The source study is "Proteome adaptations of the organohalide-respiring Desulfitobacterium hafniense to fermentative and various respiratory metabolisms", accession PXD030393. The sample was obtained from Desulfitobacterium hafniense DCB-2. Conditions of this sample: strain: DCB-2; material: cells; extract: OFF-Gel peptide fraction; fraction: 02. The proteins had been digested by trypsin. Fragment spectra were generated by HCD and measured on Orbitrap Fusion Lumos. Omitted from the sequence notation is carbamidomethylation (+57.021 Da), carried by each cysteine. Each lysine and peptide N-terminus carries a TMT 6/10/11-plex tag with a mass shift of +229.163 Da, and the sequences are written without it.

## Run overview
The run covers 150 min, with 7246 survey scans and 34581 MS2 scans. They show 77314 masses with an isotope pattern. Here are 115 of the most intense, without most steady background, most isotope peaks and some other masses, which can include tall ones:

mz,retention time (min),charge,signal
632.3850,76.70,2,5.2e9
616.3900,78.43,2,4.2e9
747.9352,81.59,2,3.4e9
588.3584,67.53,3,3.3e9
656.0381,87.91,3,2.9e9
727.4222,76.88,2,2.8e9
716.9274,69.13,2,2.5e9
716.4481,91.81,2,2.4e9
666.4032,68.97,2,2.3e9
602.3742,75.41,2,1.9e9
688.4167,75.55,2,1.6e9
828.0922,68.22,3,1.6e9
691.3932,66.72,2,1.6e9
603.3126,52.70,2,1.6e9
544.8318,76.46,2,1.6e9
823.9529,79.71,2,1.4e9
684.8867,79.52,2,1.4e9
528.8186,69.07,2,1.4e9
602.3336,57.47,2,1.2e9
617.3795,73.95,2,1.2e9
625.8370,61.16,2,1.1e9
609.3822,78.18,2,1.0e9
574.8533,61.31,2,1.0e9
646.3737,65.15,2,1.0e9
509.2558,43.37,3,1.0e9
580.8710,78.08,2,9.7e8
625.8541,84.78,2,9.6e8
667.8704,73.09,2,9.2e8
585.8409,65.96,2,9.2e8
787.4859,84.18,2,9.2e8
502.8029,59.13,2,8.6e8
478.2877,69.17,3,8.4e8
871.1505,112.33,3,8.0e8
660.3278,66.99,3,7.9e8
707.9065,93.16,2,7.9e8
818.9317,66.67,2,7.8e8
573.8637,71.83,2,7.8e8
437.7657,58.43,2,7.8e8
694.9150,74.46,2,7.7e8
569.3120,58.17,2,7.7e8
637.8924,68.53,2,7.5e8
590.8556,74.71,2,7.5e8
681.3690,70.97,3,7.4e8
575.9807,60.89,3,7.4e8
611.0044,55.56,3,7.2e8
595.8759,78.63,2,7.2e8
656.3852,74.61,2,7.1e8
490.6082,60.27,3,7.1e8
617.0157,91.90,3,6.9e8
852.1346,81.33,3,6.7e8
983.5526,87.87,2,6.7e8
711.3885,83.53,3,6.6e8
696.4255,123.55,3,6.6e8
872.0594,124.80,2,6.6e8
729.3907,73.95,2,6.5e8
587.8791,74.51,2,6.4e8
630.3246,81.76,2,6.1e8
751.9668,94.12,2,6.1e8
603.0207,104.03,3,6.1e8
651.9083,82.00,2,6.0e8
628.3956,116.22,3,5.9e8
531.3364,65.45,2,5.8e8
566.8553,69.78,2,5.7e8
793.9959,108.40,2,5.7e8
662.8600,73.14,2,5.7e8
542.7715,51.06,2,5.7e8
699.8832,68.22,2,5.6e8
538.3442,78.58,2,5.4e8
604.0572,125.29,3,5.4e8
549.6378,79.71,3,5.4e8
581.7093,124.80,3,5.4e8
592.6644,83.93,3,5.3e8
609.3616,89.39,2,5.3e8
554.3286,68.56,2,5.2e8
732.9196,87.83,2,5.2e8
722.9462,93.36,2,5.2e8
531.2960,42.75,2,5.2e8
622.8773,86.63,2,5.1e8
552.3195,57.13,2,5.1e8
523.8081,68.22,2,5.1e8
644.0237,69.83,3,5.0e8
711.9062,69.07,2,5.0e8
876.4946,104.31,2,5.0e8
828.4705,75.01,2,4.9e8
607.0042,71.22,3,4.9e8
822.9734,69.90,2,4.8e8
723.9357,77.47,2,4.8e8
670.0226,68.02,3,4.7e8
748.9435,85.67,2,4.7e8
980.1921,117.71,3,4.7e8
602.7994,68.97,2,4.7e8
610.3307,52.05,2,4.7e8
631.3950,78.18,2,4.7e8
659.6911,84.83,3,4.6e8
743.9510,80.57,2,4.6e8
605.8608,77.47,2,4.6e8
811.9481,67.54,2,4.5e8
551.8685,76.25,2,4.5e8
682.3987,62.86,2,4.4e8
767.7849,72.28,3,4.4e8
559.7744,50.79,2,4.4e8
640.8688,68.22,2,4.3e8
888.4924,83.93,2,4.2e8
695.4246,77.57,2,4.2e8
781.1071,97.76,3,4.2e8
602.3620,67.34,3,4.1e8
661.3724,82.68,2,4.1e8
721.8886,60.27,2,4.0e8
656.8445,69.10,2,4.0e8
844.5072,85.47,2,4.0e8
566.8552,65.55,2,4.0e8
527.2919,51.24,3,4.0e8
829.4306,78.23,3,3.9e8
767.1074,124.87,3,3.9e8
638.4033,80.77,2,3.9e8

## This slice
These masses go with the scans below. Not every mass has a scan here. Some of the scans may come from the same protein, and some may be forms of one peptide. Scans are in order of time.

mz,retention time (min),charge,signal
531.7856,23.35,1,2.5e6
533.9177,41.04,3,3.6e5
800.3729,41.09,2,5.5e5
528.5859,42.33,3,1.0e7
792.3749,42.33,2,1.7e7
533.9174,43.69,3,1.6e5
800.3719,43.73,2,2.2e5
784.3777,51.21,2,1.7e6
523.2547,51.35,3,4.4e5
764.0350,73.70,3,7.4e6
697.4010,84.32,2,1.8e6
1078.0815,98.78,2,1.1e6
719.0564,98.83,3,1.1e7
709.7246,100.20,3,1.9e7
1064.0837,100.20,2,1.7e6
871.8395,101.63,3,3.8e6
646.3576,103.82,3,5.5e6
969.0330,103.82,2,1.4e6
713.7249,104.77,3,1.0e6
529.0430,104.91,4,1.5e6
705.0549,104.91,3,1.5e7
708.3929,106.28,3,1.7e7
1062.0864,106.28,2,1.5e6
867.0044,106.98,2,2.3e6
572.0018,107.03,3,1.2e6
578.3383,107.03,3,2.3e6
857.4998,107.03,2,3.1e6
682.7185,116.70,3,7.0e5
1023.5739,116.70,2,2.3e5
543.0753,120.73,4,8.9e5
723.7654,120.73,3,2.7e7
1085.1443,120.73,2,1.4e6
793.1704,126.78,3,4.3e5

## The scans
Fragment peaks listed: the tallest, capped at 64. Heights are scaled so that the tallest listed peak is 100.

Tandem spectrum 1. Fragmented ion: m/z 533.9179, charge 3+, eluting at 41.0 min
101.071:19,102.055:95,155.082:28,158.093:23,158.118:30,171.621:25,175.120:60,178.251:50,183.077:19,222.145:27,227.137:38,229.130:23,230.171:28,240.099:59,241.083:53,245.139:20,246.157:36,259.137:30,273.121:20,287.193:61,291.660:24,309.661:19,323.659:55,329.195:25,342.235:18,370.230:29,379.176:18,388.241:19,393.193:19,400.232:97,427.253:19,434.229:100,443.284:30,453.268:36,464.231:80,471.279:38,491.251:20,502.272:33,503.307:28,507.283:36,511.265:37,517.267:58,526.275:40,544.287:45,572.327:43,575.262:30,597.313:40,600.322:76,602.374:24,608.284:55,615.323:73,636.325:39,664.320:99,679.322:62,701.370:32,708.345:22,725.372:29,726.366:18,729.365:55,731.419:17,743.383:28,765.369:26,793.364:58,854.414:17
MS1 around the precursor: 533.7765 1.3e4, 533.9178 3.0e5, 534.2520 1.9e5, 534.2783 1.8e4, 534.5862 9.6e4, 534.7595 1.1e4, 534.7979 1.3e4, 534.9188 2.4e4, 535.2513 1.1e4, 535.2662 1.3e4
Shortlist:
  GM(+15.99)TEEQAQAM(+31.99)AR, 85%
Source protein: Putative aminopeptidase (Dhaf_2391, B8FTI6)
Assignments:
* 434.229 = b2+
* 664.320 = b4+
* 102.055 = imm E
* 600.322 = b4-CH4SO+
* 679.322 = y6+
* 287.193 = b1+
* 175.120 = y1+
* 793.364 = b5+
* 517.267 = b3-H2O+
* 608.284 = y5+
* 729.365 = b5-CH4SO+
* 636.325 = a4+
* 471.279 = b3-CH4SO+
* 246.157 = y2+
* 507.283 = a3+
* 370.230 = b2-CH4SO+
* 230.171 = whole tag
* 765.369 = a5+
* 229.130 = y2-NH3+
* 158.093 = y1-NH3+
* 101.071 = imm Q

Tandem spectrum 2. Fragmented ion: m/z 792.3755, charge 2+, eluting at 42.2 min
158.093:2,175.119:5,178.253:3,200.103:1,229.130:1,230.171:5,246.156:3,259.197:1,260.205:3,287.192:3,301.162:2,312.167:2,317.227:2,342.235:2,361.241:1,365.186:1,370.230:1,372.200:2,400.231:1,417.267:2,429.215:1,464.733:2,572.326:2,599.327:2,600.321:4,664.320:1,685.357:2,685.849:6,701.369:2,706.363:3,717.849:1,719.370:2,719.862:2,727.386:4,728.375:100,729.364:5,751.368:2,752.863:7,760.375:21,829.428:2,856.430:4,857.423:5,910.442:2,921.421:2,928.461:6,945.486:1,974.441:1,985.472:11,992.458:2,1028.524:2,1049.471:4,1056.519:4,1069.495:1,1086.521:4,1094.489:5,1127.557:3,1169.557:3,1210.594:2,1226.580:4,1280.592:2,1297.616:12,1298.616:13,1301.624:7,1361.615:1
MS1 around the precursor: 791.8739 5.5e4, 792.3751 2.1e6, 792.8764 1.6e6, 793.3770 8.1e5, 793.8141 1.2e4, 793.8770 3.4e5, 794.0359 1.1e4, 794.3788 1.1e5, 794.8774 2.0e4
Relative to scan 1, the neutral mass is about 16.00 Da lighter. Shared peaks include scan 1's b1+, b4+, y1+ and y2+.
Shortlist:
  GM(+15.99)TEEQAQAM(+15.99)AR, 90%
Source protein: Putative aminopeptidase (Dhaf_2391, B8FTI6)
Assignments:
* 760.375 = precursor-CH4SO++
* 985.472 = y9-CH4SO+
* 928.461 = b7-CH4SO+
* 729.364 = b5-CH4SO+
* 230.171 = whole tag
* 857.423 = b6-CH4SO+
* 175.119 = y1+
* 1056.519 = b8-CH4SO+
* 600.321 = b4-CH4SO+
* 1086.521 = y10-CH4SO+
* 1049.471 = y9+
* 856.430 = y8-CH4SO+
* 727.386 = y7-CH4SO+
* 246.156 = y2+
* 287.192 = b1+
* 1127.557 = b9-CH4SO+
* 158.093 = y1-NH3+
* 992.458 = b7+
* 921.421 = b6+
* 599.327 = y6-CH4SO+
* 370.230 = b2-CH4SO+
* 229.130 = y2-NH3+
* 400.231 = y4-CH4SO+
* 664.320 = b4+
* 259.197 = a1+
* 974.441 = b7-H2O+

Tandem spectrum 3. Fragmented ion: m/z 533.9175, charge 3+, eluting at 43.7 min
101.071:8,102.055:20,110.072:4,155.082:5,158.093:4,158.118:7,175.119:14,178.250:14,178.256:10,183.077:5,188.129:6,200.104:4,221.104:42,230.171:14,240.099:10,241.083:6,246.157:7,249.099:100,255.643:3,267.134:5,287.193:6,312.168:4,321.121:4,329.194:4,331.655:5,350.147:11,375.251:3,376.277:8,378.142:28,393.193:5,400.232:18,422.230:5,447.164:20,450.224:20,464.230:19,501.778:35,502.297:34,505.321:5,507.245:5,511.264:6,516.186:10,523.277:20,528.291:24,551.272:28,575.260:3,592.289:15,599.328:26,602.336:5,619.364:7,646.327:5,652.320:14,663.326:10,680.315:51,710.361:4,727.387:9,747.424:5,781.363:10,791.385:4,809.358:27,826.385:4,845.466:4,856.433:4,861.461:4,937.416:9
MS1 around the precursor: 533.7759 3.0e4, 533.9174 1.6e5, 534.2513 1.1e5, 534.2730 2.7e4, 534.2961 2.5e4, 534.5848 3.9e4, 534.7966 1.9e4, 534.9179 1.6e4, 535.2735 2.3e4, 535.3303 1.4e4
Same precursor as scan 1, but 3 min later. A modification may sit on another residue here, which would move the fragments between the two sites. The peaks in common include that scan's b1+, y1+ and y2+.
Shortlist:
  GM(+31.99)TEEQAQAM(+15.99)AR, 90%
Source protein: Putative aminopeptidase (Dhaf_2391, B8FTI6)
Assignments:
* 680.315 = b4+
* 551.272 = b3+
* 809.358 = b5+
* 599.328 = y6-CH4SO+
* 528.291 = y5-CH4SO+
* 450.224 = b2+
* 523.277 = a3+
* 102.055 = imm E
* 464.230 = y4+
* 400.232 = y4-CH4SO+
* 592.289 = y5+
* 175.119 = y1+
* 230.171 = whole tag
* 652.320 = a4+
* 663.326 = y6+
* 781.363 = a5+
* 727.387 = y7-CH4SO+
* 937.416 = b6+
* 101.071 = imm Q
* 246.157 = y2+
* 287.193 = b1+
* 393.193 = y3+
* 422.230 = a2+
* 158.093 = y1-NH3+
* 791.385 = y7+
* 329.194 = y3-CH4SO+
* 856.433 = y8-CH4SO+
* 575.260 = y5-NH3+

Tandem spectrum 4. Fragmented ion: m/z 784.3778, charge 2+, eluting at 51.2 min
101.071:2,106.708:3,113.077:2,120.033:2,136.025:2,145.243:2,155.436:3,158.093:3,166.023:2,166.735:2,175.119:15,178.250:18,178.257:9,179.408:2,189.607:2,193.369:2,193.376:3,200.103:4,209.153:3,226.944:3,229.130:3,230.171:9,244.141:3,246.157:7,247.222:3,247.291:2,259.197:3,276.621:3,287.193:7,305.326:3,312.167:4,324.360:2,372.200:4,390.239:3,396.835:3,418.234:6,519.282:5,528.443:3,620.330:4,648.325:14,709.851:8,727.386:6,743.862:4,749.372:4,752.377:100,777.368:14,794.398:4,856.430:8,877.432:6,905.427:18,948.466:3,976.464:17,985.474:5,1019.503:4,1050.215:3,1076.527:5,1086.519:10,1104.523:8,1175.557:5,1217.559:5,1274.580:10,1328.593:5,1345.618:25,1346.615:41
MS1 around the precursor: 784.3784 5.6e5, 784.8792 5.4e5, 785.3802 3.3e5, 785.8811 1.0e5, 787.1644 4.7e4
Compared with scan 2, this peptide measures about 16.00 Da lighter. Recurring here: that scan's b1+, y1+ and y2+. Shifted by that mass: that scan's b4+ to 648.325, b6+ to 905.427, b7+ to 976.464.
Shortlist:
  GMTEEQAQAM(+15.99)AR, 99%
Source protein: Putative aminopeptidase (Dhaf_2391, B8FTI6)
Assignments:
* 752.377 = precursor-CH4SO++
* 905.427 = b6+
* 976.464 = b7+
* 175.119 = y1+
* 648.325 = b4+
* 777.368 = b5+
* 1086.519 = b8-H2O+
* 230.171 = whole tag
* 856.430 = y8-CH4SO+
* 1104.523 = b8+
* 246.157 = y2+
* 287.193 = b1+
* 418.234 = b2+
* 877.432 = a6+
* 727.386 = y7-CH4SO+
* 985.474 = y9-CH4SO+
* 1175.557 = b9+
* 519.282 = b3+
* 1076.527 = a8+
* 1217.559 = y11-CH4SO+
* 620.330 = a4+
* 749.372 = a5+
* 390.239 = a2+
* 158.093 = y1-NH3+
* 229.130 = y2-NH3+
* 948.466 = a7+
* 259.197 = a1+
* 101.071 = imm Q

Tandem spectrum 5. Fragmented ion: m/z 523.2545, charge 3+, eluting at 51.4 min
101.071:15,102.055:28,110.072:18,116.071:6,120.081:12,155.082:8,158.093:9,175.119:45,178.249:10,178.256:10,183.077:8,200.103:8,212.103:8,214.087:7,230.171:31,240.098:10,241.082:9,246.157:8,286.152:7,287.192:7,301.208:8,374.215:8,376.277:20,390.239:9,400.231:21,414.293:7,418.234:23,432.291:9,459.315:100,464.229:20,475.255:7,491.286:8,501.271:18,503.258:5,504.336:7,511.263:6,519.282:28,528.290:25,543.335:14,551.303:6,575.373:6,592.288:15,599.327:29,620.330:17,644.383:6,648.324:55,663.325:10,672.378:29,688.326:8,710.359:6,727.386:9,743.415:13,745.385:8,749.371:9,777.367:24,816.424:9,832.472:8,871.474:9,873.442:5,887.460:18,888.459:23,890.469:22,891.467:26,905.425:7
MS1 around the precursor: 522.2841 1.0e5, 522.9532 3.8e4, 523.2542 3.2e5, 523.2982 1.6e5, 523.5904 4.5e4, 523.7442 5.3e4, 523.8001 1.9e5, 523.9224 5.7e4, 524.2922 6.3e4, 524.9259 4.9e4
The same neutral mass as scan 4, in a different charge state and at about the same time. Recurring here: scan 4's b1+, b2+, b3+, b4+, b5+, b6+, y1+ and y2+.
Shortlist:
  GMTEEQAQAM(+15.99)AR, 99%
Source protein: Putative aminopeptidase (Dhaf_2391, B8FTI6)
Assignments:
* 648.324 = b4+
* 175.119 = y1+
* 230.171 = whole tag
* 599.327 = y6-CH4SO+
* 102.055 = imm E
* 519.282 = b3+
* 528.290 = y5-CH4SO+
* 777.367 = b5+
* 418.234 = b2+
* 400.231 = y4-CH4SO+
* 464.229 = y4+
* 501.271 = b3-H2O+
* 620.330 = a4+
* 101.071 = imm Q
* 592.288 = y5+
* 663.325 = y6+
* 749.371 = a5+
* 727.386 = y7-CH4SO+
* 390.239 = a2+
* 158.093 = y1-NH3+
* 246.157 = y2+
* 491.286 = a3+
* 287.192 = b1+
* 905.425 = b6+

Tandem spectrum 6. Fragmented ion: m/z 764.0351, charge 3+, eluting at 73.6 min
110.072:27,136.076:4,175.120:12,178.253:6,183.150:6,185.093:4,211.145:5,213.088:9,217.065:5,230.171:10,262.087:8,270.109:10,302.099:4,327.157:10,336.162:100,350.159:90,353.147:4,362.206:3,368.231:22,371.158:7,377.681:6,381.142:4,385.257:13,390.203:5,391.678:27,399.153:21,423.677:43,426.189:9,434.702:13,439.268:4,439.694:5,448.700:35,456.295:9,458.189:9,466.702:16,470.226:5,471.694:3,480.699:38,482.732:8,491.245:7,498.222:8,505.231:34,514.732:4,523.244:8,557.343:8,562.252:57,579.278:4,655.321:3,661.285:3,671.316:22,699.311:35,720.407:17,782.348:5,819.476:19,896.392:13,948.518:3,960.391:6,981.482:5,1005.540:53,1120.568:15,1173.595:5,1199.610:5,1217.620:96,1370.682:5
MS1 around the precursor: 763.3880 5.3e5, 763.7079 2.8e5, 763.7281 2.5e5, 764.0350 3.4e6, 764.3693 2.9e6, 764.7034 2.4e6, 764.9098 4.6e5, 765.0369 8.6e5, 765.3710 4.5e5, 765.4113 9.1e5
Shortlist:
  CDGHM(+15.99)NIPDGEVYTAPLR, 99%
Source protein: Putative aminopeptidase (Dhaf_2391, B8FTI6)
Assignments:
* 1217.620 = y11+
* 350.159 = b4++
* 562.252 = b3+
* 1005.540 = y9+
* 423.677 = b5++
* 480.699 = b6++
* 699.311 = b4+
* 505.231 = b2+
* 110.072 = imm H
* 671.316 = a4+
* 368.231 = y3-NH3+
* 399.153 = internal-PDGE
* 819.476 = y7+
* 720.407 = y6+
* 1120.568 = y10+
* 896.392 = b6-CH4SO+
* 385.257 = y3+
* 175.120 = y1+
* 270.109 = internal-PDG
* 230.171 = whole tag
* 456.295 = y4+
* 213.088 = internal-PD
* 557.343 = y5+
* 262.087 = internal-M(+15.99)N
* 498.222 = internal-PDGEV
* 960.391 = b6+
* 183.150 = internal-IP-CO
* 1199.610 = y11-H2O+
* 782.348 = b5-CH4SO+
* 390.203 = b1+
* 211.145 = internal-IP
* 302.099 = internal-DGE
* 136.076 = imm Y
* 439.268 = y4-NH3+
* 185.093 = internal-PD-CO
* 362.206 = a1+
* 948.518 = y8+
* 661.285 = internal-PDGEVY
* 471.694 = b6-H2O++

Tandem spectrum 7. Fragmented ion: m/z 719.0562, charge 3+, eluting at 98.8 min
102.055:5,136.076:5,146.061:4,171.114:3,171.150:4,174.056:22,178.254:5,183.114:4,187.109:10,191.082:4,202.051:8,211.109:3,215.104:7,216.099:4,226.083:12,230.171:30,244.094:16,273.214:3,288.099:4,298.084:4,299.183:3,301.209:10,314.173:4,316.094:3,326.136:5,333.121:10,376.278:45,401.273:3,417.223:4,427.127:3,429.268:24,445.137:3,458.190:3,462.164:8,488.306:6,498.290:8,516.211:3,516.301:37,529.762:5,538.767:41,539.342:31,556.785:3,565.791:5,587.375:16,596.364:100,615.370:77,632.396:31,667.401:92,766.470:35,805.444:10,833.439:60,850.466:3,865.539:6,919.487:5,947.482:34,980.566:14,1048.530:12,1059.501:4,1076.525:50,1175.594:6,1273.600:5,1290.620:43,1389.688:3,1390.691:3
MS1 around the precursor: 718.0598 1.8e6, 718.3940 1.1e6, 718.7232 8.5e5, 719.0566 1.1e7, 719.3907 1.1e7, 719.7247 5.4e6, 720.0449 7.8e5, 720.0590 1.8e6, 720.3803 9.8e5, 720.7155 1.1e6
Shortlist:
  AQSVW(+31.99)NEVDVVAGYK, 90%
Source protein: Precorrin-3B C17-methyltransferase (Dhaf_1300, B8G238)
Assignments:
* 596.364 = y3+
* 667.401 = y4+
* 615.370 = b4+
* 833.439 = b5+
* 1076.525 = b7+
* 376.278 = y1+
* 1290.620 = b9+
* 516.301 = b3+
* 766.470 = y5+
* 947.482 = b6+
* 539.342 = y2+
* 230.171 = whole tag
* 429.268 = b2+
* 587.375 = a4+
* 244.094 = internal-NE
* 980.566 = y7+
* 226.083 = internal-NE-H2O
* 1048.530 = a7+
* 805.444 = a5+
* 301.209 = b1+
* 187.109 = internal-SV
* 333.121 = internal-W(+31.99)N
* 498.290 = b3-H2O+
* 462.164 = internal-W(+31.99)NE
* 215.104 = internal-VD
* 1175.594 = b8+
* 865.539 = y6+
* 488.306 = a3+
* 136.076 = imm Y
* 1273.600 = b9-NH3+
* 102.055 = imm E
* 919.487 = a6+
* 1059.501 = b7-NH3+
* 216.099 = internal-QS
* 314.173 = internal-VDV
* 458.190 = internal-NEVD
* 401.273 = a2+
* 1390.691 = b10+ 13C
* 273.214 = a1+
* 1389.688 = b10+
* 171.114 = internal-VA

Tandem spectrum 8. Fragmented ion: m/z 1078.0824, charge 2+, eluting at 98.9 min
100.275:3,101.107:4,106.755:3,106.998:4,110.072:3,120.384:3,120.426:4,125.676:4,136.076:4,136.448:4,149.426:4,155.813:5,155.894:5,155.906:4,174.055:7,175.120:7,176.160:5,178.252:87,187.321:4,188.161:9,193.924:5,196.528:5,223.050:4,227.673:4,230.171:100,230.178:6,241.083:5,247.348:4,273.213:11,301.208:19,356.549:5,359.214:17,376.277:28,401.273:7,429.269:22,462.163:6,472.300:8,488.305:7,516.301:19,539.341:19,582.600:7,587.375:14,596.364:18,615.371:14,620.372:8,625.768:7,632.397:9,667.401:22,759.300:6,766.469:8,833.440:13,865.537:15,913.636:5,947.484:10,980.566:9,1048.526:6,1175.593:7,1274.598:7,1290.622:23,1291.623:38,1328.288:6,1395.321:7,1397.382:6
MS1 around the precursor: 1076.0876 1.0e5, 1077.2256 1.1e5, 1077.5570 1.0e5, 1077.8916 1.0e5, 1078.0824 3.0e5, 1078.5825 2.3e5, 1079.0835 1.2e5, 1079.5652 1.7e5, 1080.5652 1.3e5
The same neutral mass as scan 7, in a different charge state and at about the same time. Recurring here: that scan's b9+, y1+, y2+, y3+, y4+, y5+, y6+ and y7+.
Shortlist:
  AQSVW(+31.99)NEVDVVAGYK, 90%
Source protein: Precorrin-3B C17-methyltransferase (Dhaf_1300, B8G238)
Assignments:
* 230.171 = whole tag
* 376.277 = y1+
* 1290.622 = b9+
* 429.269 = b2+
* 667.401 = y4+
* 539.341 = y2+
* 516.301 = b3+
* 301.208 = b1+
* 596.364 = y3+
* 865.537 = y6+
* 615.371 = b4+
* 587.375 = a4+
* 833.440 = b5+
* 273.213 = a1+
* 947.484 = b6+
* 980.566 = y7+
* 766.469 = y5+
* 1175.593 = b8+
* 488.305 = a3+
* 401.273 = a2+
* 462.163 = internal-W(+31.99)NE
* 136.076 = imm Y

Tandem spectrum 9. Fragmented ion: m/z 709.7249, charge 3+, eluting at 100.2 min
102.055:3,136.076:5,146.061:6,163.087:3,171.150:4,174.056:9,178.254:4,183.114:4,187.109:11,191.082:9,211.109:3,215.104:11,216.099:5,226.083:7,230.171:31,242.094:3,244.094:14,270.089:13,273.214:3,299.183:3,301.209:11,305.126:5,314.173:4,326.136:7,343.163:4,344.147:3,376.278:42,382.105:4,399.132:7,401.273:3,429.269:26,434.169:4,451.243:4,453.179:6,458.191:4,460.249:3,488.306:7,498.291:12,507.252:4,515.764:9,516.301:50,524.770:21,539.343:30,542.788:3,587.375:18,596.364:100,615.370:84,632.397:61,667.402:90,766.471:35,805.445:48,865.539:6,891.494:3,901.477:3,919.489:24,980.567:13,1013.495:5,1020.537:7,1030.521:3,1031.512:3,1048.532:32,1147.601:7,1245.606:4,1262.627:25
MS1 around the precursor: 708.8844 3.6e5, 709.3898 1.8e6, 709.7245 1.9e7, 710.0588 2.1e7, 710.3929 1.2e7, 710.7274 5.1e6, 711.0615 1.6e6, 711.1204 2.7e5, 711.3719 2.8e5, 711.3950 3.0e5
Relative to scan 7, the neutral mass is about 27.99 Da lighter. Shared peaks include that scan's b4+, y1+, y2+, y3+, y4+, y5+, y6+ and y7+. Shifted by that mass: that scan's b5+ to 805.445, b6+ to 919.489, b7+ to 1048.532, b8+ to 1147.601, b9+ to 1262.627.
Shortlist:
  AQSVW(+3.99)NEVDVVAGYK, 90%
Source protein: Precorrin-3B C17-methyltransferase (Dhaf_1300, B8G238)
Assignments:
* 596.364 = y3+
* 667.402 = y4+
* 615.370 = b4+
* 516.301 = b3+
* 805.445 = b5+
* 376.278 = y1+
* 766.471 = y5+
* 1048.532 = b7+
* 230.171 = whole tag
* 539.343 = y2+
* 429.269 = b2+
* 1262.627 = b9+
* 919.489 = b6+
* 587.375 = a4+
* 244.094 = internal-NE
* 980.567 = y7+
* 498.291 = b3-H2O+
* 187.109 = internal-SV
* 301.209 = b1+
* 215.104 = internal-VD
* 488.306 = a3+
* 226.083 = internal-NE-H2O
* 1147.601 = b8+
* 1020.537 = a7+
* 326.136 = internal-EVD-H2O
* 865.539 = y6+
* 216.099 = internal-QS
* 305.126 = internal-W(+3.99)N
* 136.076 = imm Y
* 314.173 = internal-VDV
* 458.191 = internal-NEVD
* 434.169 = internal-W(+3.99)NE
* 1245.606 = b9-NH3+
* 343.163 = internal-NEV
* 1031.512 = b7-NH3+
* 891.494 = a6+
* 401.273 = a2+
* 273.214 = a1+
* 344.147 = internal-EVD
* 102.055 = imm E
* 1030.521 = b7-H2O+
* 901.477 = b6-H2O+

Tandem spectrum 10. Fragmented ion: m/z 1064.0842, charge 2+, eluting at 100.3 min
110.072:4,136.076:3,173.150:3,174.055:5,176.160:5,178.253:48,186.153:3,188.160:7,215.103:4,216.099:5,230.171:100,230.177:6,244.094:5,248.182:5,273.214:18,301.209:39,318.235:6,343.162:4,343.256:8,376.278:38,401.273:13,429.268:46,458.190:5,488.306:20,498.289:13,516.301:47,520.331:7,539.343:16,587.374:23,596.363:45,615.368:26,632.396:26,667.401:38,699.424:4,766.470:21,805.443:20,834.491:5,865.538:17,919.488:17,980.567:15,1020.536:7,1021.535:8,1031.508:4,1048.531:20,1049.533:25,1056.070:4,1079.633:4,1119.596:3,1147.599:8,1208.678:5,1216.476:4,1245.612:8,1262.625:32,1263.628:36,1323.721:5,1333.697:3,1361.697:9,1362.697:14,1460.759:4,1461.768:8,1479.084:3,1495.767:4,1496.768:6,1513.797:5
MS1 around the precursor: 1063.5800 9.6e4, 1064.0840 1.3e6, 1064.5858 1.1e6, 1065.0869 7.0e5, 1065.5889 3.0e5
The same neutral mass as scan 9, at another charge and at about the same time. The peaks in common include that scan's b9+, y1+, y2+, y3+, y4+, y5+, y6+ and y7+.
Shortlist:
  AQSVW(+3.99)NEVDVVAGYK, 90%
Source protein: Precorrin-3B C17-methyltransferase (Dhaf_1300, B8G238)
Assignments:
* 230.171 = whole tag
* 516.301 = b3+
* 429.268 = b2+
* 596.363 = y3+
* 301.209 = b1+
* 376.278 = y1+
* 667.401 = y4+
* 1263.628 = b9+ 13C
* 1262.625 = b9+
* 615.368 = b4+
* 1049.533 = b7+ 13C
* 587.374 = a4+
* 766.470 = y5+
* 805.443 = b5+
* 488.306 = a3+
* 1048.531 = b7+
* 273.214 = a1+
* 865.538 = y6+
* 919.488 = b6+
* 539.343 = y2+
* 980.567 = y7+
* 1362.697 = b10+ 13C
* 498.289 = b3-H2O+
* 401.273 = a2+
* 1361.697 = b10+
* 1245.612 = b9-NH3+
* 1147.599 = b8+
* 1021.535 = a7+ 13C
* 1020.536 = a7+
* 1496.768 = y11-NH3+ 13C
* 216.099 = internal-QS
* 1208.678 = y9+
* 458.190 = internal-NEVD
* 244.094 = internal-NE
* 1513.797 = b12-H2O+
* 1495.767 = y11-NH3+
* 1079.633 = y8+
* 343.162 = internal-NEV
* 1031.508 = b7-NH3+
* 1460.759 = b11+
* 215.103 = internal-VD
* 136.076 = imm Y
* 1333.697 = a10+

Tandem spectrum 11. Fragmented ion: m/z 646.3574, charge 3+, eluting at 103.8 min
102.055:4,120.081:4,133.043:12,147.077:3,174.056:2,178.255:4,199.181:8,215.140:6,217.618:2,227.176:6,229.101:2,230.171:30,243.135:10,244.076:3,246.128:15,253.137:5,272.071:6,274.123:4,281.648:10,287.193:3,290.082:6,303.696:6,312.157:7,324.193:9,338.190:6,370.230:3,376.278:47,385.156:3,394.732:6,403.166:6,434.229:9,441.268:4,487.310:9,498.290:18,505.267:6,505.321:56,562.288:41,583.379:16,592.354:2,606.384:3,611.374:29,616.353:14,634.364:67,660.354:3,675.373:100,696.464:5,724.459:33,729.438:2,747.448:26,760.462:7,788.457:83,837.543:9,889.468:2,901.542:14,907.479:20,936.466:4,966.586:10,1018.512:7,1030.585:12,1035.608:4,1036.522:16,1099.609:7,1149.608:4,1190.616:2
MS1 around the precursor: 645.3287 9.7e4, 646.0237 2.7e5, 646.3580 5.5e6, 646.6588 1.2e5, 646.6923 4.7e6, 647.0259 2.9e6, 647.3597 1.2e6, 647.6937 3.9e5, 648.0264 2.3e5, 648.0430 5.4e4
Shortlist:
  GM(+15.99)AGILIECLEEK, 99%
Source protein: Precorrin-3B C17-methyltransferase (Dhaf_1300, B8G238)
Assignments:
* 675.373 = b5+
* 788.457 = b6+
* 634.364 = y3+
* 505.321 = y2+
* 376.278 = y1+
* 562.288 = b4+
* 724.459 = b6-CH4SO+
* 230.171 = whole tag
* 611.374 = b5-CH4SO+
* 747.448 = y4+
* 907.479 = y5+
* 498.290 = b4-CH4SO+
* 1036.522 = y6+
* 246.128 = internal-CL-CO
* 616.353 = y3-H2O+
* 901.542 = b7+
* 1030.585 = b8+
* 133.043 = imm C(cam)
* 966.586 = b8-CH4SO+
* 243.135 = internal-IE
* 434.229 = b2+
* 837.543 = b7-CH4SO+
* 487.310 = y2-H2O+
* 199.181 = internal-IL-CO
* 1018.512 = y6-H2O+
* 760.462 = a6+
* 272.071 = internal-EC-H2O
* 403.166 = internal-IEC
* 215.140 = internal-IE-CO
* 505.267 = b3+
* 290.082 = internal-EC
* 227.176 = internal-IL
* 274.123 = internal-CL
* 1149.608 = y7+
* 102.055 = imm E
* 441.268 = b3-CH4SO+
* 287.193 = b1+
* 385.156 = internal-IEC-H2O
* 370.230 = b2-CH4SO+
* 889.468 = y5-H2O+
* 729.438 = y4-H2O+
* 1190.616 = b9+

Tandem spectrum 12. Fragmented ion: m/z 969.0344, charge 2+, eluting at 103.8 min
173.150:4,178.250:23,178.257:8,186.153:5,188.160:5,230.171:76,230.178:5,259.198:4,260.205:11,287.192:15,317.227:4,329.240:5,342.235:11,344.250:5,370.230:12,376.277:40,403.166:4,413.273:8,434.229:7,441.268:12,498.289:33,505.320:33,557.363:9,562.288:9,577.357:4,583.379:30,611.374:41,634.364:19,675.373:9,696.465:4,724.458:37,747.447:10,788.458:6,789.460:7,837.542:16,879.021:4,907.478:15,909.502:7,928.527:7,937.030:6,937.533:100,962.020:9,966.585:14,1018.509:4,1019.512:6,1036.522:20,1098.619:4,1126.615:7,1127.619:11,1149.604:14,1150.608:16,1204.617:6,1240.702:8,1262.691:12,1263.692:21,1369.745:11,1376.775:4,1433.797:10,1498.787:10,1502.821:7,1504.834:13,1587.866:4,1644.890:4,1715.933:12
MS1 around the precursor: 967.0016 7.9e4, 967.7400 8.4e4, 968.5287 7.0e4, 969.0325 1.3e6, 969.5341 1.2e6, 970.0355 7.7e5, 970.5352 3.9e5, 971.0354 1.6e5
The same neutral mass as scan 11, at another charge and at about the same time. Shared peaks include scan 11's b6+, y1+, y2+, y3+, y4+, y5+, y6+ and y7+.
Shortlist:
  GM(+15.99)AGILIECLEEK, 99%
Source protein: Precorrin-3B C17-methyltransferase (Dhaf_1300, B8G238)
Assignments:
* 230.171 = whole tag
* 611.374 = b5-CH4SO+
* 376.277 = y1+
* 724.458 = b6-CH4SO+
* 498.289 = b4-CH4SO+
* 505.320 = y2+
* 1036.522 = y6+
* 634.364 = y3+
* 837.542 = b7-CH4SO+
* 1150.608 = y7+ 13C
* 907.478 = y5+
* 287.192 = b1+
* 966.585 = b8-CH4SO+
* 1149.604 = y7+
* 1262.691 = y8+
* 441.268 = b3-CH4SO+
* 370.230 = b2-CH4SO+
* 747.447 = y4+
* 675.373 = b5+
* 562.288 = b4+
* 434.229 = b2+
* 1126.615 = b9-CH4SO+
* 937.030 = precursor-CH4SO++
* 788.458 = b6+
* 403.166 = internal-IEC
* 259.198 = a1+
* 1018.509 = y6-H2O+

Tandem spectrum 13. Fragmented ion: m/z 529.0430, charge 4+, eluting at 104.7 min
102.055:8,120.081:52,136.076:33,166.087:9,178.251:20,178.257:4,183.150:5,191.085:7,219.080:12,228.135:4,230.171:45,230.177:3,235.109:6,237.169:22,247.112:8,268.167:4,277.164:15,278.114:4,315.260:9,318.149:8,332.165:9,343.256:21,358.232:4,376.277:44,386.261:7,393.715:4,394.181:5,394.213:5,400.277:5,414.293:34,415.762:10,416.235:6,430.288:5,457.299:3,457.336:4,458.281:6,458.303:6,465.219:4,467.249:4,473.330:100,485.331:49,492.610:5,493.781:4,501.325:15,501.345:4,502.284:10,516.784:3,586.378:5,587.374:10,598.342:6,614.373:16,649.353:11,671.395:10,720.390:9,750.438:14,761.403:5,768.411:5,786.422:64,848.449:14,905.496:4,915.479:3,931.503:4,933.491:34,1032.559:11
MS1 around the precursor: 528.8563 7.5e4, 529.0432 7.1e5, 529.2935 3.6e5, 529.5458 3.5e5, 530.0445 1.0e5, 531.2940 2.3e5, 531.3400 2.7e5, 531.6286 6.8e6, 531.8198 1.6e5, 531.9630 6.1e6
Shortlist:
  LAAEGDFVM(+15.99)AIYNPK, 99%
Source protein: Precorrin-3B C17-methyltransferase (Dhaf_1300, B8G238)
Assignments:
* 473.330 = y2+
* 786.422 = b6+
* 120.081 = imm F
* 485.331 = b3+
* 230.171 = whole tag
* 376.277 = y1+
* 933.491 = b7+
* 414.293 = b2+
* 136.076 = imm Y
* 237.169 = y2++
* 343.256 = b1+
* 614.373 = b4+
* 750.438 = y4+
* 219.080 = internal-M(+15.99)A
* 1032.559 = b8+
* 671.395 = b5+
* 587.374 = y3+
* 315.260 = a1+
* 332.165 = internal-M(+15.99)AI
* 318.149 = internal-VM(+15.99)A
* 102.055 = imm E
* 247.112 = internal-VM(+15.99)
* 191.085 = internal-M(+15.99)A-CO
* 394.181 = internal-FVM(+15.99)
* 768.411 = b6-H2O+
* 586.378 = a4+
* 465.219 = internal-FVM(+15.99)A
* 905.496 = a7+
* 278.114 = internal-YN
* 457.336 = a3+
* 915.479 = b7-H2O+

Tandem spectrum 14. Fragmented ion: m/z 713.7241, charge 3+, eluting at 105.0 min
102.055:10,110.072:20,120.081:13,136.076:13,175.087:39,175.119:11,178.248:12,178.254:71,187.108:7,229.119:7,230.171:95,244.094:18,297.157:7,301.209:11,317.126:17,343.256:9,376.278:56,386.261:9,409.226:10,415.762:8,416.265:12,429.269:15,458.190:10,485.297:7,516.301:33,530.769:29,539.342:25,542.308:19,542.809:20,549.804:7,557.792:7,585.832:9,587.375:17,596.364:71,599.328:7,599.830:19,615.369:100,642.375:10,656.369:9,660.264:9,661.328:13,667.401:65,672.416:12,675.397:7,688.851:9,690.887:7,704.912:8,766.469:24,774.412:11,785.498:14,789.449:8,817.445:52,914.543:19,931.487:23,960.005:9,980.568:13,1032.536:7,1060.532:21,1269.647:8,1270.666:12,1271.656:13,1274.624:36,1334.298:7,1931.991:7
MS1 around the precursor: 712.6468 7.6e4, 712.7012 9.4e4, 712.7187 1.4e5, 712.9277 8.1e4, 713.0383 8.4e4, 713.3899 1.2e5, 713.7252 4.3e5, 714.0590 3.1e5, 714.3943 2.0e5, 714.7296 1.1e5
Against scan 10, the neutral mass is about 12.00 Da heavier. The peaks in common include that scan's b3+, b4+, y1+, y2+, y3+, y4+, y5+ and y7+. Moved by the same mass: that scan's b5+ to 817.445, b6+ to 931.487, b7+ to 1060.532, b9+ to 1274.624.
Shortlist:
  AQSVW(+15.99)NEVDVVAGYK, 90%
Source protein: Precorrin-3B C17-methyltransferase (Dhaf_1300, B8G238)
Assignments:
* 615.369 = b4+
* 230.171 = whole tag
* 596.364 = y3+
* 667.401 = y4+
* 376.278 = y1+
* 817.445 = b5+
* 1274.624 = b9+
* 516.301 = b3+
* 539.342 = y2+
* 766.469 = y5+
* 931.487 = b6+
* 1060.532 = b7+
* 244.094 = internal-NE
* 587.375 = a4+
* 317.126 = internal-W(+15.99)N
* 429.269 = b2+
* 980.568 = y7+
* 136.076 = imm Y
* 301.209 = b1+
* 102.055 = imm E
* 458.190 = internal-NEVD
* 789.449 = a5+
* 229.119 = internal-EV
* 1032.536 = a7+
* 187.108 = internal-SV

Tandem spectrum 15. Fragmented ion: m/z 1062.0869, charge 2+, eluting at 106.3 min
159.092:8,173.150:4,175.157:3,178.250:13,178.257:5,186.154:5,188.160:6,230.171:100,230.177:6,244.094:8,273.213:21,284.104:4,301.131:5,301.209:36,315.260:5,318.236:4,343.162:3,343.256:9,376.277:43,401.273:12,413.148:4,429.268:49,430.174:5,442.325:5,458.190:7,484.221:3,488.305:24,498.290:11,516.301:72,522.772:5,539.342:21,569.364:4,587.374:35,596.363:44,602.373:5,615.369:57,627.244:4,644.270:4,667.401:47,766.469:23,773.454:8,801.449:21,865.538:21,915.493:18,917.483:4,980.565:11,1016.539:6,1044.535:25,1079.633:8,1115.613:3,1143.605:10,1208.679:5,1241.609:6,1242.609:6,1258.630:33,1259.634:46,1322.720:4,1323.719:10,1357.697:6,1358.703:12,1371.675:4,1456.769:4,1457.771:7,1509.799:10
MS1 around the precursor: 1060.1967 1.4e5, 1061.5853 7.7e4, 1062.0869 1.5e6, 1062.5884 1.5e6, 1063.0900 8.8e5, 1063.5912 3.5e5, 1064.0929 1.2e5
Relative to scan 9, this peptide measures about 3.99 Da lighter. Recurring here: scan 9's b4+, y1+, y2+, y3+, y4+, y5+, y6+ and y7+. Shifted by that mass: that scan's b5+ to 801.449, b6+ to 915.493, b7+ to 1044.535, b8+ to 1143.605, b9+ to 1258.630.
Shortlist:
  AQSVWNEVDVVAGYK, 99%
Source protein: Precorrin-3B C17-methyltransferase (Dhaf_1300, B8G238)
Assignments:
* 230.171 = whole tag
* 516.301 = b3+
* 615.369 = b4+
* 429.268 = b2+
* 667.401 = y4+
* 1259.634 = b9+ 13C
* 596.363 = y3+
* 376.277 = y1+
* 301.209 = b1+
* 587.374 = a4+
* 1258.630 = b9+
* 1044.535 = b7+
* 488.305 = a3+
* 766.469 = y5+
* 539.342 = y2+
* 865.538 = y6+
* 801.449 = b5+
* 273.213 = a1+
* 915.493 = b6+
* 401.273 = a2+
* 980.565 = y7+
* 498.290 = b3-H2O+
* 1509.799 = b12-H2O+
* 1143.605 = b8+
* 159.092 = imm W
* 1079.633 = y8+
* 244.094 = internal-NE
* 773.454 = a5+
* 458.190 = internal-NEVD
* 1242.609 = b9-NH3+ 13C
* 1357.697 = b10+
* 1241.609 = b9-NH3+
* 1016.539 = a7+
* 430.174 = internal-WNE
* 301.131 = internal-WN
* 1208.679 = y9+
* 1322.720 = y10+
* 1456.769 = b11+
* 343.162 = internal-NEV
* 1115.613 = a8+

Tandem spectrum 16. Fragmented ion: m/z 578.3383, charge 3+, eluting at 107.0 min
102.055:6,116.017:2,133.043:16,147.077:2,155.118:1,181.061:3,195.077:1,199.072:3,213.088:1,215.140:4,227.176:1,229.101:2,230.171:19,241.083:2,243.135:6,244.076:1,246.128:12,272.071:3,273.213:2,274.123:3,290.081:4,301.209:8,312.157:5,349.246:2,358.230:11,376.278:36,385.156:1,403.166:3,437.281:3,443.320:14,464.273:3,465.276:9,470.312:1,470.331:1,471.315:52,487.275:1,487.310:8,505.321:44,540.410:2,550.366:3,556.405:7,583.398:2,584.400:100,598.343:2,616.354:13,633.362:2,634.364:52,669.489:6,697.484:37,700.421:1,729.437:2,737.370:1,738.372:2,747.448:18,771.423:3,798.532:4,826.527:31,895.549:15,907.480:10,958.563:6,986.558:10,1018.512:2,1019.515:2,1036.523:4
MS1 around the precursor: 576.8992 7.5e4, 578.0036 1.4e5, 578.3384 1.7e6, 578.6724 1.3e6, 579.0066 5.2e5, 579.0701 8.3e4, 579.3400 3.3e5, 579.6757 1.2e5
Relative to scan 11, this peptide measures about 204.06 Da lighter. Recurring here: that scan's y1+, y2+, y3+, y4+, y5+ and y6+. Shifted by that mass: scan 11's b3+ to 301.209 (b1+ here), b4+ to 358.230 (b2+ here), b5+ to 471.315 (b3+ here), b6+ to 584.400 (b4+ here), b7+ to 697.484 (b5+ here).
Shortlist:
  AGILIECLEEK, 99%
Source protein: Precorrin-3B C17-methyltransferase (Dhaf_1300, B8G238)
Assignments:
* 584.400 = b4+
* 471.315 = b3+
* 634.364 = y3+
* 505.321 = y2+
* 697.484 = b5+
* 376.278 = y1+
* 826.527 = b6+
* 230.171 = whole tag
* 747.448 = y4+
* 133.043 = imm C(cam)
* 443.320 = a3+
* 616.354 = y3-H2O+
* 246.128 = internal-CL-CO
* 358.230 = b2+
* 907.480 = y5+
* 986.558 = b7+
* 487.310 = y2-H2O+
* 301.209 = b1+
* 556.405 = a4+
* 243.135 = internal-IE
* 102.055 = imm E
* 958.563 = a7+
* 669.489 = a5+
* 798.532 = a6+
* 1036.523 = y6+
* 290.081 = internal-EC
* 215.140 = internal-IE-CO
* 403.166 = internal-IEC
* 272.071 = internal-EC-H2O
* 274.123 = internal-CL
* 1019.515 = y6-H2O+ 13C
* 1018.512 = y6-H2O+
* 273.213 = a1+
* 729.437 = y4-H2O+
* 227.176 = internal-IL
* 385.156 = internal-IEC-H2O

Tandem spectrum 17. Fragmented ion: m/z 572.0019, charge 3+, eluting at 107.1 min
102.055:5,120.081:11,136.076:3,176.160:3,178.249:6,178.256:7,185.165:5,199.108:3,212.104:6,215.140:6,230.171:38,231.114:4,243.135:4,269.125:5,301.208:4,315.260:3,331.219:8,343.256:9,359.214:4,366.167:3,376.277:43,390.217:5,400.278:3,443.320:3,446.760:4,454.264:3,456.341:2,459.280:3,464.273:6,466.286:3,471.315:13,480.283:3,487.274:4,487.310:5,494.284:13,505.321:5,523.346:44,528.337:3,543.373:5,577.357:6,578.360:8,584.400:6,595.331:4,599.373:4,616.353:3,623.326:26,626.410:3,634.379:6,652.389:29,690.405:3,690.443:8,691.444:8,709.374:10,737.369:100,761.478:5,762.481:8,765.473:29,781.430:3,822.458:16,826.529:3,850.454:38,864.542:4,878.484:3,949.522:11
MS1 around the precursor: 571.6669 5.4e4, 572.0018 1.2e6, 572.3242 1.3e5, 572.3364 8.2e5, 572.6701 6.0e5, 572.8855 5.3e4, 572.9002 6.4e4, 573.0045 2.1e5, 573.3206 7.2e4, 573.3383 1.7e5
Shortlist:
  TYENIVLEFK, 99%
Source protein: Putative aminopeptidase (Dhaf_2391, B8FTI6)
Assignments:
* 737.369 = b4+
* 523.346 = y2+
* 376.277 = y1+
* 230.171 = whole tag
* 850.454 = b5+
* 652.389 = y3+
* 765.473 = y4+
* 623.326 = b3+
* 822.458 = a5+
* 494.284 = b2+
* 120.081 = imm F
* 949.522 = b6+
* 709.374 = a4+
* 331.219 = b1+
* 634.379 = y3-H2O+
* 215.140 = internal-LE-CO
* 102.055 = imm E
* 243.135 = internal-LE
* 864.542 = y5+
* 595.331 = a3+
* 136.076 = imm Y
* 466.286 = a2+

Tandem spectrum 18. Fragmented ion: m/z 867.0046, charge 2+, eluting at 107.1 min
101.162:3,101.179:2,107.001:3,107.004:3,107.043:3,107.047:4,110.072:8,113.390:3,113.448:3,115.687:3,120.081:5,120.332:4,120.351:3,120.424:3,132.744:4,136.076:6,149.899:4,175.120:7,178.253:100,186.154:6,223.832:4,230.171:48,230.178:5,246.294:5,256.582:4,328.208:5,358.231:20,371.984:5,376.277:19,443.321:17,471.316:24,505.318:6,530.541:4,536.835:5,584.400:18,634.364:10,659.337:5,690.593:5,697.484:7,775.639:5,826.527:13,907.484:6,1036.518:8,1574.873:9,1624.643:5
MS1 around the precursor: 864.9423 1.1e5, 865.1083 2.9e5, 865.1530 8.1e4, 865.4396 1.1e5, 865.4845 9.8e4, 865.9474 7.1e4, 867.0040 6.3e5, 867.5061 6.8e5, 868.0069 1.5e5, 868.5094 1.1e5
The same neutral mass as scan 16, in a different charge state and at about the same time. Recurring here: that scan's b4+, b5+, b6+, y1+, y2+, y3+, y5+ and y6+.
Shortlist:
  AGILIECLEEK, 99%
Source protein: Precorrin-3B C17-methyltransferase (Dhaf_1300, B8G238)
Assignments:
* 230.171 = whole tag
* 471.316 = b3+
* 358.231 = b2+
* 376.277 = y1+
* 584.400 = b4+
* 443.321 = a3+
* 826.527 = b6+
* 634.364 = y3+
* 1036.518 = y6+
* 697.484 = b5+
* 907.484 = y5+
* 505.318 = y2+

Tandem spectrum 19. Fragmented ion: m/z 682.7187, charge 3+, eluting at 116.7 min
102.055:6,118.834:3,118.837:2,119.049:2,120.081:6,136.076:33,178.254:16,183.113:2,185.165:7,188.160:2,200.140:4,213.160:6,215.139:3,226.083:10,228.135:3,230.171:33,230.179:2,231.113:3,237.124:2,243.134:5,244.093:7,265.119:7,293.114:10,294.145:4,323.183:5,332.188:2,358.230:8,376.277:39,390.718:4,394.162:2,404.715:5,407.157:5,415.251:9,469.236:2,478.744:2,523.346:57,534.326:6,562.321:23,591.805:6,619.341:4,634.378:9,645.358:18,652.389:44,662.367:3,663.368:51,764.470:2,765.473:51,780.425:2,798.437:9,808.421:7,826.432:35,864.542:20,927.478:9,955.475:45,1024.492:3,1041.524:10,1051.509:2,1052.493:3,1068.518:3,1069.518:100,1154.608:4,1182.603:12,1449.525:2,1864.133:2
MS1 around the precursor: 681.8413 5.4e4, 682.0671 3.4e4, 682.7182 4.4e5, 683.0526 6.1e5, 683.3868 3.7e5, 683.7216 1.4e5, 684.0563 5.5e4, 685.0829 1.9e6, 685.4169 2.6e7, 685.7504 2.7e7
Relative to scan 17, this peptide measures about 332.15 Da heavier. The peaks in common include scan 17's y1+, y2+, y3+, y4+ and y5+. Moved by the same mass: scan 17's b1+ to 663.368 (b4+ here), b2+ to 826.432 (b5+ here), b3+ to 955.475 (b6+ here), b4+ to 1069.518 (b7+ here), b5+ to 1182.603 (b8+ here).
Shortlist:
  QGFTYENIVLEFK, 99%
Source protein: Putative aminopeptidase (Dhaf_2391, B8FTI6)
Assignments:
* 1069.518 = b7+
* 523.346 = y2+
* 663.368 = b4+
* 765.473 = y4+
* 955.475 = b6+
* 652.389 = y3+
* 376.277 = y1+
* 826.432 = b5+
* 136.076 = imm Y
* 230.171 = whole tag
* 562.321 = b3+
* 864.542 = y5+
* 645.358 = b4-H2O+
* 1182.603 = b8+
* 293.114 = internal-YE
* 1041.524 = a7+
* 226.083 = internal-EN-H2O
* 415.251 = b2+
* 798.437 = a5+
* 634.378 = y3-H2O+
* 927.478 = a6+
* 358.230 = b1+
* 185.165 = internal-IV-CO
* 808.421 = b5-H2O+
* 265.119 = internal-TY
* 244.093 = internal-EN
* 213.160 = internal-IV
* 120.081 = imm F
* 102.055 = imm E
* 534.326 = a3+
* 243.134 = internal-LE
* 407.157 = internal-YEN
* 1154.608 = a8+
* 200.140 = internal-NI-CO
* 1052.493 = b7-NH3+
* 215.139 = internal-LE-CO
* 228.135 = internal-NI
* 394.162 = internal-TYE
* 237.124 = internal-TY-CO
* 1051.509 = b7-H2O+

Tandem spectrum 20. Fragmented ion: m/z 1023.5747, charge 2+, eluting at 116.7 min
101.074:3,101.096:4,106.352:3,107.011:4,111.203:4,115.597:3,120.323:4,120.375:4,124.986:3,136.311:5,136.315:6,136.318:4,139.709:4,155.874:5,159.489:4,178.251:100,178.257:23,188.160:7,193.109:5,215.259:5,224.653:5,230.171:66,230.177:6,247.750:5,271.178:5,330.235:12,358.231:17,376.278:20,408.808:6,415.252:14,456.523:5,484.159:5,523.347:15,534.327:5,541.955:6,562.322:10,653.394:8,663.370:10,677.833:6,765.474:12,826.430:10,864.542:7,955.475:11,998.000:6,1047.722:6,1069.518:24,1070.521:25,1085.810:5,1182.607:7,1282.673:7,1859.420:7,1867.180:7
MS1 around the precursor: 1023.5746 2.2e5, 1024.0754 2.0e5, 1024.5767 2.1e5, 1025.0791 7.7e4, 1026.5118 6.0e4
Same neutral mass as scan 19, in a different charge state and at about the same time. The peaks in common include scan 19's b5+, b6+, b7+, b8+, y1+, y2+, y4+ and y5+.
Shortlist:
  QGFTYENIVLEFK, 99%
Source protein: Putative aminopeptidase (Dhaf_2391, B8FTI6)
Assignments:
* 230.171 = whole tag
* 1070.521 = b7+ 13C
* 1069.518 = b7+
* 376.278 = y1+
* 358.231 = b1+
* 523.347 = y2+
* 415.252 = b2+
* 765.474 = y4+
* 330.235 = a1+
* 955.475 = b6+
* 562.322 = b3+
* 663.370 = b4+
* 826.430 = b5+
* 1182.607 = b8+
* 864.542 = y5+
* 534.327 = a3+

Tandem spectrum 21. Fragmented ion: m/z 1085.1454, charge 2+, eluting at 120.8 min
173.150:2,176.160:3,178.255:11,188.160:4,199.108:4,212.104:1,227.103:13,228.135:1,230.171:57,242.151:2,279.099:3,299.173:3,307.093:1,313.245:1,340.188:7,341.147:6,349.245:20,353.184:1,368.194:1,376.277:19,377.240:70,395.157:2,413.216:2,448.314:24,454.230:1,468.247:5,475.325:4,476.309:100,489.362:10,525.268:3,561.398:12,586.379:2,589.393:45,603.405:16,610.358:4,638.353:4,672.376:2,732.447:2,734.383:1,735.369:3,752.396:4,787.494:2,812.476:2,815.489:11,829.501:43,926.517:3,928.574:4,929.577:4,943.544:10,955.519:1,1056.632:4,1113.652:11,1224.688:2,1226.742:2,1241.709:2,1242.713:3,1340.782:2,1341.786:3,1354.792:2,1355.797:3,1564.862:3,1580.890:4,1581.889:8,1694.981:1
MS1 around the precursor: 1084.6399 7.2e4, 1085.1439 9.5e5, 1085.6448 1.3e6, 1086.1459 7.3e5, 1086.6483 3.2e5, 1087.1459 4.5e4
Shortlist:
  FVIPELQGLNPENLK, 99%
Source protein: Putative aminopeptidase (Dhaf_2391, B8FTI6)
Assignments:
* 476.309 = b2+
* 377.240 = b1+
* 230.171 = whole tag
* 589.393 = b3+
* 829.501 = y5+
* 448.314 = a2+
* 349.245 = a1+
* 376.277 = y1+
* 603.405 = y3+
* 227.103 = internal-PE
* 561.398 = a3+
* 815.489 = b5+
* 1113.652 = b8+
* 489.362 = y2+
* 943.544 = y6+
* 340.188 = internal-IPE
* 341.147 = internal-NPE
* 468.247 = internal-PELQ
* 929.577 = b6+ 13C
* 1056.632 = b7+
* 1580.890 = y12+
* 199.108 = internal-PE-CO
* 928.574 = b6+
* 638.353 = internal-PELQGL
* 299.173 = internal-LQG
* 926.517 = y6-NH3+
* 525.268 = internal-PELQG
* 787.494 = a5+
* 1224.688 = y9-NH3+
* 1226.742 = b9+
* 413.216 = internal-QGLN
* 1340.782 = b10+
* 242.151 = internal-LQ
* 1354.792 = y10+
* 586.379 = y3-NH3+
* 1241.709 = y9+
* 732.447 = y4+
* 812.476 = y5-NH3+
* 454.230 = internal-LNPE
* 212.104 = internal-NP
* 228.135 = internal-LN

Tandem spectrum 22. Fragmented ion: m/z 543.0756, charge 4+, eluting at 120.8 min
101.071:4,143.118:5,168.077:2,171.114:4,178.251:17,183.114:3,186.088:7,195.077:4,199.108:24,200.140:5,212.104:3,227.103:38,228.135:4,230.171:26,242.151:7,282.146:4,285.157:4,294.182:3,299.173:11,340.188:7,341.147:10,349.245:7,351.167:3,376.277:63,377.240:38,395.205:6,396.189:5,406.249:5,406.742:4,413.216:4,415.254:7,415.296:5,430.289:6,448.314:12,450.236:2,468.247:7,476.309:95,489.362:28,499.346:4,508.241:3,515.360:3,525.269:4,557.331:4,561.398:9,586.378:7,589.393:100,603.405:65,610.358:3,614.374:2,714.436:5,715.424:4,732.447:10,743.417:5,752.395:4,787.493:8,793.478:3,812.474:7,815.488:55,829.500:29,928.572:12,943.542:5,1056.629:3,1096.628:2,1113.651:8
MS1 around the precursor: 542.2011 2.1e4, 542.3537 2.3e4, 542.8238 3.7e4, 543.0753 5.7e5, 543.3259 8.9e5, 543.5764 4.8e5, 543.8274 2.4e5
Same neutral mass as scan 21, at another charge and at about the same time. Recurring here: that scan's b7+, b8+, y1+, y2+, y3+, y4+, y5+ and y6+.
Shortlist:
  FVIPELQGLNPENLK, 99%
Source protein: Putative aminopeptidase (Dhaf_2391, B8FTI6)
Assignments:
* 589.393 = b3+
* 476.309 = b2+
* 603.405 = y3+
* 376.277 = y1+
* 815.488 = b5+
* 377.240 = b1+
* 227.103 = internal-PE
* 829.500 = y5+
* 489.362 = y2+
* 230.171 = whole tag
* 199.108 = internal-PE-CO
* 448.314 = a2+
* 928.572 = b6+
* 299.173 = internal-LQG
* 341.147 = internal-NPE
* 732.447 = y4+
* 561.398 = a3+
* 787.493 = a5+
* 1113.651 = b8+
* 586.378 = y3-NH3+
* 415.254 = y5++
* 340.188 = internal-IPE
* 242.151 = internal-LQ
* 349.245 = a1+
* 812.474 = y5-NH3+
* 186.088 = internal-QG
* 468.247 = internal-PELQ
* 200.140 = internal-LN-CO
* 943.542 = y6+
* 714.436 = y4-H2O+
* 143.118 = internal-GL-CO
* 406.249 = y5-H2O++
* 413.216 = internal-QGLN
* 228.135 = internal-LN
* 406.742 = y5-NH3++
* 171.114 = internal-GL
* 557.331 = y8++
* 525.269 = internal-PELQG
* 101.071 = imm Q
* 715.424 = y4-NH3+
* 285.157 = internal-GLN
* 1056.629 = b7+
* 212.104 = internal-NP
* 1096.628 = b8-NH3+

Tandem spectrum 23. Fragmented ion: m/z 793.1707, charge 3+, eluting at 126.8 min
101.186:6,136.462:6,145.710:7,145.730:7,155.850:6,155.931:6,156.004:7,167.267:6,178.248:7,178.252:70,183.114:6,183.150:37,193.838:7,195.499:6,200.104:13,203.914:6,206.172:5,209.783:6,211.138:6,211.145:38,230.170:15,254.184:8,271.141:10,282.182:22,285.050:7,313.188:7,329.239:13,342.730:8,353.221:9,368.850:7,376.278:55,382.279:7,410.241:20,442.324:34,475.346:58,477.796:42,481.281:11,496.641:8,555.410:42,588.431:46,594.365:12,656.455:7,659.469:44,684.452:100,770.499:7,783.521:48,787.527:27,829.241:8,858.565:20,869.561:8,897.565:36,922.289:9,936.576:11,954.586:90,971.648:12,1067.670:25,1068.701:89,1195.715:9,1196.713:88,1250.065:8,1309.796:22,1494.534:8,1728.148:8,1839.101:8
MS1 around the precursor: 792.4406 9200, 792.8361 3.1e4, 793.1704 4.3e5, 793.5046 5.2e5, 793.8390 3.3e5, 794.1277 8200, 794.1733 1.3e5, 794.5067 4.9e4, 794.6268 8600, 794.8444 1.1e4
Shortlist:
  VLIEVNGLEIPLAQALVK, 99%
Source protein: Putative aminopeptidase (Dhaf_2391, B8FTI6)
Assignments:
* 684.452 = b4+
* 954.586 = b7+
* 1068.701 = y8+
* 1196.713 = b9+
* 475.346 = y2+
* 376.278 = y1+
* 783.521 = b5+
* 588.431 = y3+
* 659.469 = y4+
* 555.410 = b3+
* 211.145 = internal-IP
* 183.150 = internal-IP-CO
* 897.565 = b6+
* 442.324 = b2+
* 787.527 = y5+
* 1067.670 = b8+
* 1309.796 = b10+
* 282.182 = internal-PLA
* 410.241 = internal-PLAQ
* 858.565 = y6+
* 230.170 = whole tag
* 329.239 = b1+
* 200.104 = internal-AQ
* 971.648 = y7+
* 594.365 = internal-PLAQAL
* 481.281 = internal-PLAQA
* 936.576 = b7-H2O+
* 271.141 = internal-VNG
* 313.188 = internal-LAQ
* 656.455 = a4+
* 770.499 = y5-NH3+

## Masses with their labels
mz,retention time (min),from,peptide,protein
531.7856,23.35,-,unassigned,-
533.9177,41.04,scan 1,GM(+15.99)TEEQAQAM(+31.99)AR,Putative aminopeptidase (B8FTI6)
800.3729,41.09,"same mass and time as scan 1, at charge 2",GM(+15.99)TEEQAQAM(+31.99)AR,Putative aminopeptidase (B8FTI6)
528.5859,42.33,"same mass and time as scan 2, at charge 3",GM(+15.99)TEEQAQAM(+15.99)AR,Putative aminopeptidase (B8FTI6)
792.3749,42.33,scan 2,GM(+15.99)TEEQAQAM(+15.99)AR,Putative aminopeptidase (B8FTI6)
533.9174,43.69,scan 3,GM(+31.99)TEEQAQAM(+15.99)AR,Putative aminopeptidase (B8FTI6)
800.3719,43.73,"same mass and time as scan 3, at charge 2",GM(+31.99)TEEQAQAM(+15.99)AR,Putative aminopeptidase (B8FTI6)
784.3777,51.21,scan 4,GMTEEQAQAM(+15.99)AR,Putative aminopeptidase (B8FTI6)
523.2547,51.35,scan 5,GMTEEQAQAM(+15.99)AR,Putative aminopeptidase (B8FTI6)
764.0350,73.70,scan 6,CDGHM(+15.99)NIPDGEVYTAPLR,Putative aminopeptidase (B8FTI6)
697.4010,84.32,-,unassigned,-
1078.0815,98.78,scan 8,AQSVW(+31.99)NEVDVVAGYK,Precorrin-3B C17-methyltransferase (B8G238)
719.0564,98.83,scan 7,AQSVW(+31.99)NEVDVVAGYK,Precorrin-3B C17-methyltransferase (B8G238)
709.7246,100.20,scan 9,AQSVW(+3.99)NEVDVVAGYK,Precorrin-3B C17-methyltransferase (B8G238)
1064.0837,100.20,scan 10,AQSVW(+3.99)NEVDVVAGYK,Precorrin-3B C17-methyltransferase (B8G238)
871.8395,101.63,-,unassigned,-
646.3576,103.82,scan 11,GM(+15.99)AGILIECLEEK,Precorrin-3B C17-methyltransferase (B8G238)
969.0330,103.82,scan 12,GM(+15.99)AGILIECLEEK,Precorrin-3B C17-methyltransferase (B8G238)
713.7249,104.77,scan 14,AQSVW(+15.99)NEVDVVAGYK,Precorrin-3B C17-methyltransferase (B8G238)
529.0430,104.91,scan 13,LAAEGDFVM(+15.99)AIYNPK,Precorrin-3B C17-methyltransferase (B8G238)
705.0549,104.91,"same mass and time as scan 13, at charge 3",LAAEGDFVM(+15.99)AIYNPK,Precorrin-3B C17-methyltransferase (B8G238)
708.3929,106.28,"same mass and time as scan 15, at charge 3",AQSVWNEVDVVAGYK,Precorrin-3B C17-methyltransferase (B8G238)
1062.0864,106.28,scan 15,AQSVWNEVDVVAGYK,Precorrin-3B C17-methyltransferase (B8G238)
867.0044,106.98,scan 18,AGILIECLEEK,Precorrin-3B C17-methyltransferase (B8G238)
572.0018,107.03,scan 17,TYENIVLEFK,Putative aminopeptidase (B8FTI6)
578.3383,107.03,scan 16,AGILIECLEEK,Precorrin-3B C17-methyltransferase (B8G238)
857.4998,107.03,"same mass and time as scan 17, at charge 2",TYENIVLEFK,Putative aminopeptidase (B8FTI6)
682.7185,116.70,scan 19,QGFTYENIVLEFK,Putative aminopeptidase (B8FTI6)
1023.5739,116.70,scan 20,QGFTYENIVLEFK,Putative aminopeptidase (B8FTI6)
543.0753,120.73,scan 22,FVIPELQGLNPENLK,Putative aminopeptidase (B8FTI6)
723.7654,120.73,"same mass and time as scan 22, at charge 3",FVIPELQGLNPENLK,Putative aminopeptidase (B8FTI6)
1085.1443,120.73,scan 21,FVIPELQGLNPENLK,Putative aminopeptidase (B8FTI6)
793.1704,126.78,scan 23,VLIEVNGLEIPLAQALVK,Putative aminopeptidase (B8FTI6)

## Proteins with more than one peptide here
- Scans 1, 2, 3, 4, 5, 6, 17, 19, 20, 21, 22 and 23: 6 peptides of Putative aminopeptidase (Dhaf_2391, B8FTI6). These scans cover residues 26-43, 68-79, 206-223, 239-251 and 356-370 of its 370 residues.
- Scans 7, 8, 9, 10, 11, 12, 13, 14, 15, 16 and 18: 4 peptides of Precorrin-3B C17-methyltransferase (Dhaf_1300, B8G238). These scans cover residues 30-44, 96-108 and 160-174 of its 253 residues.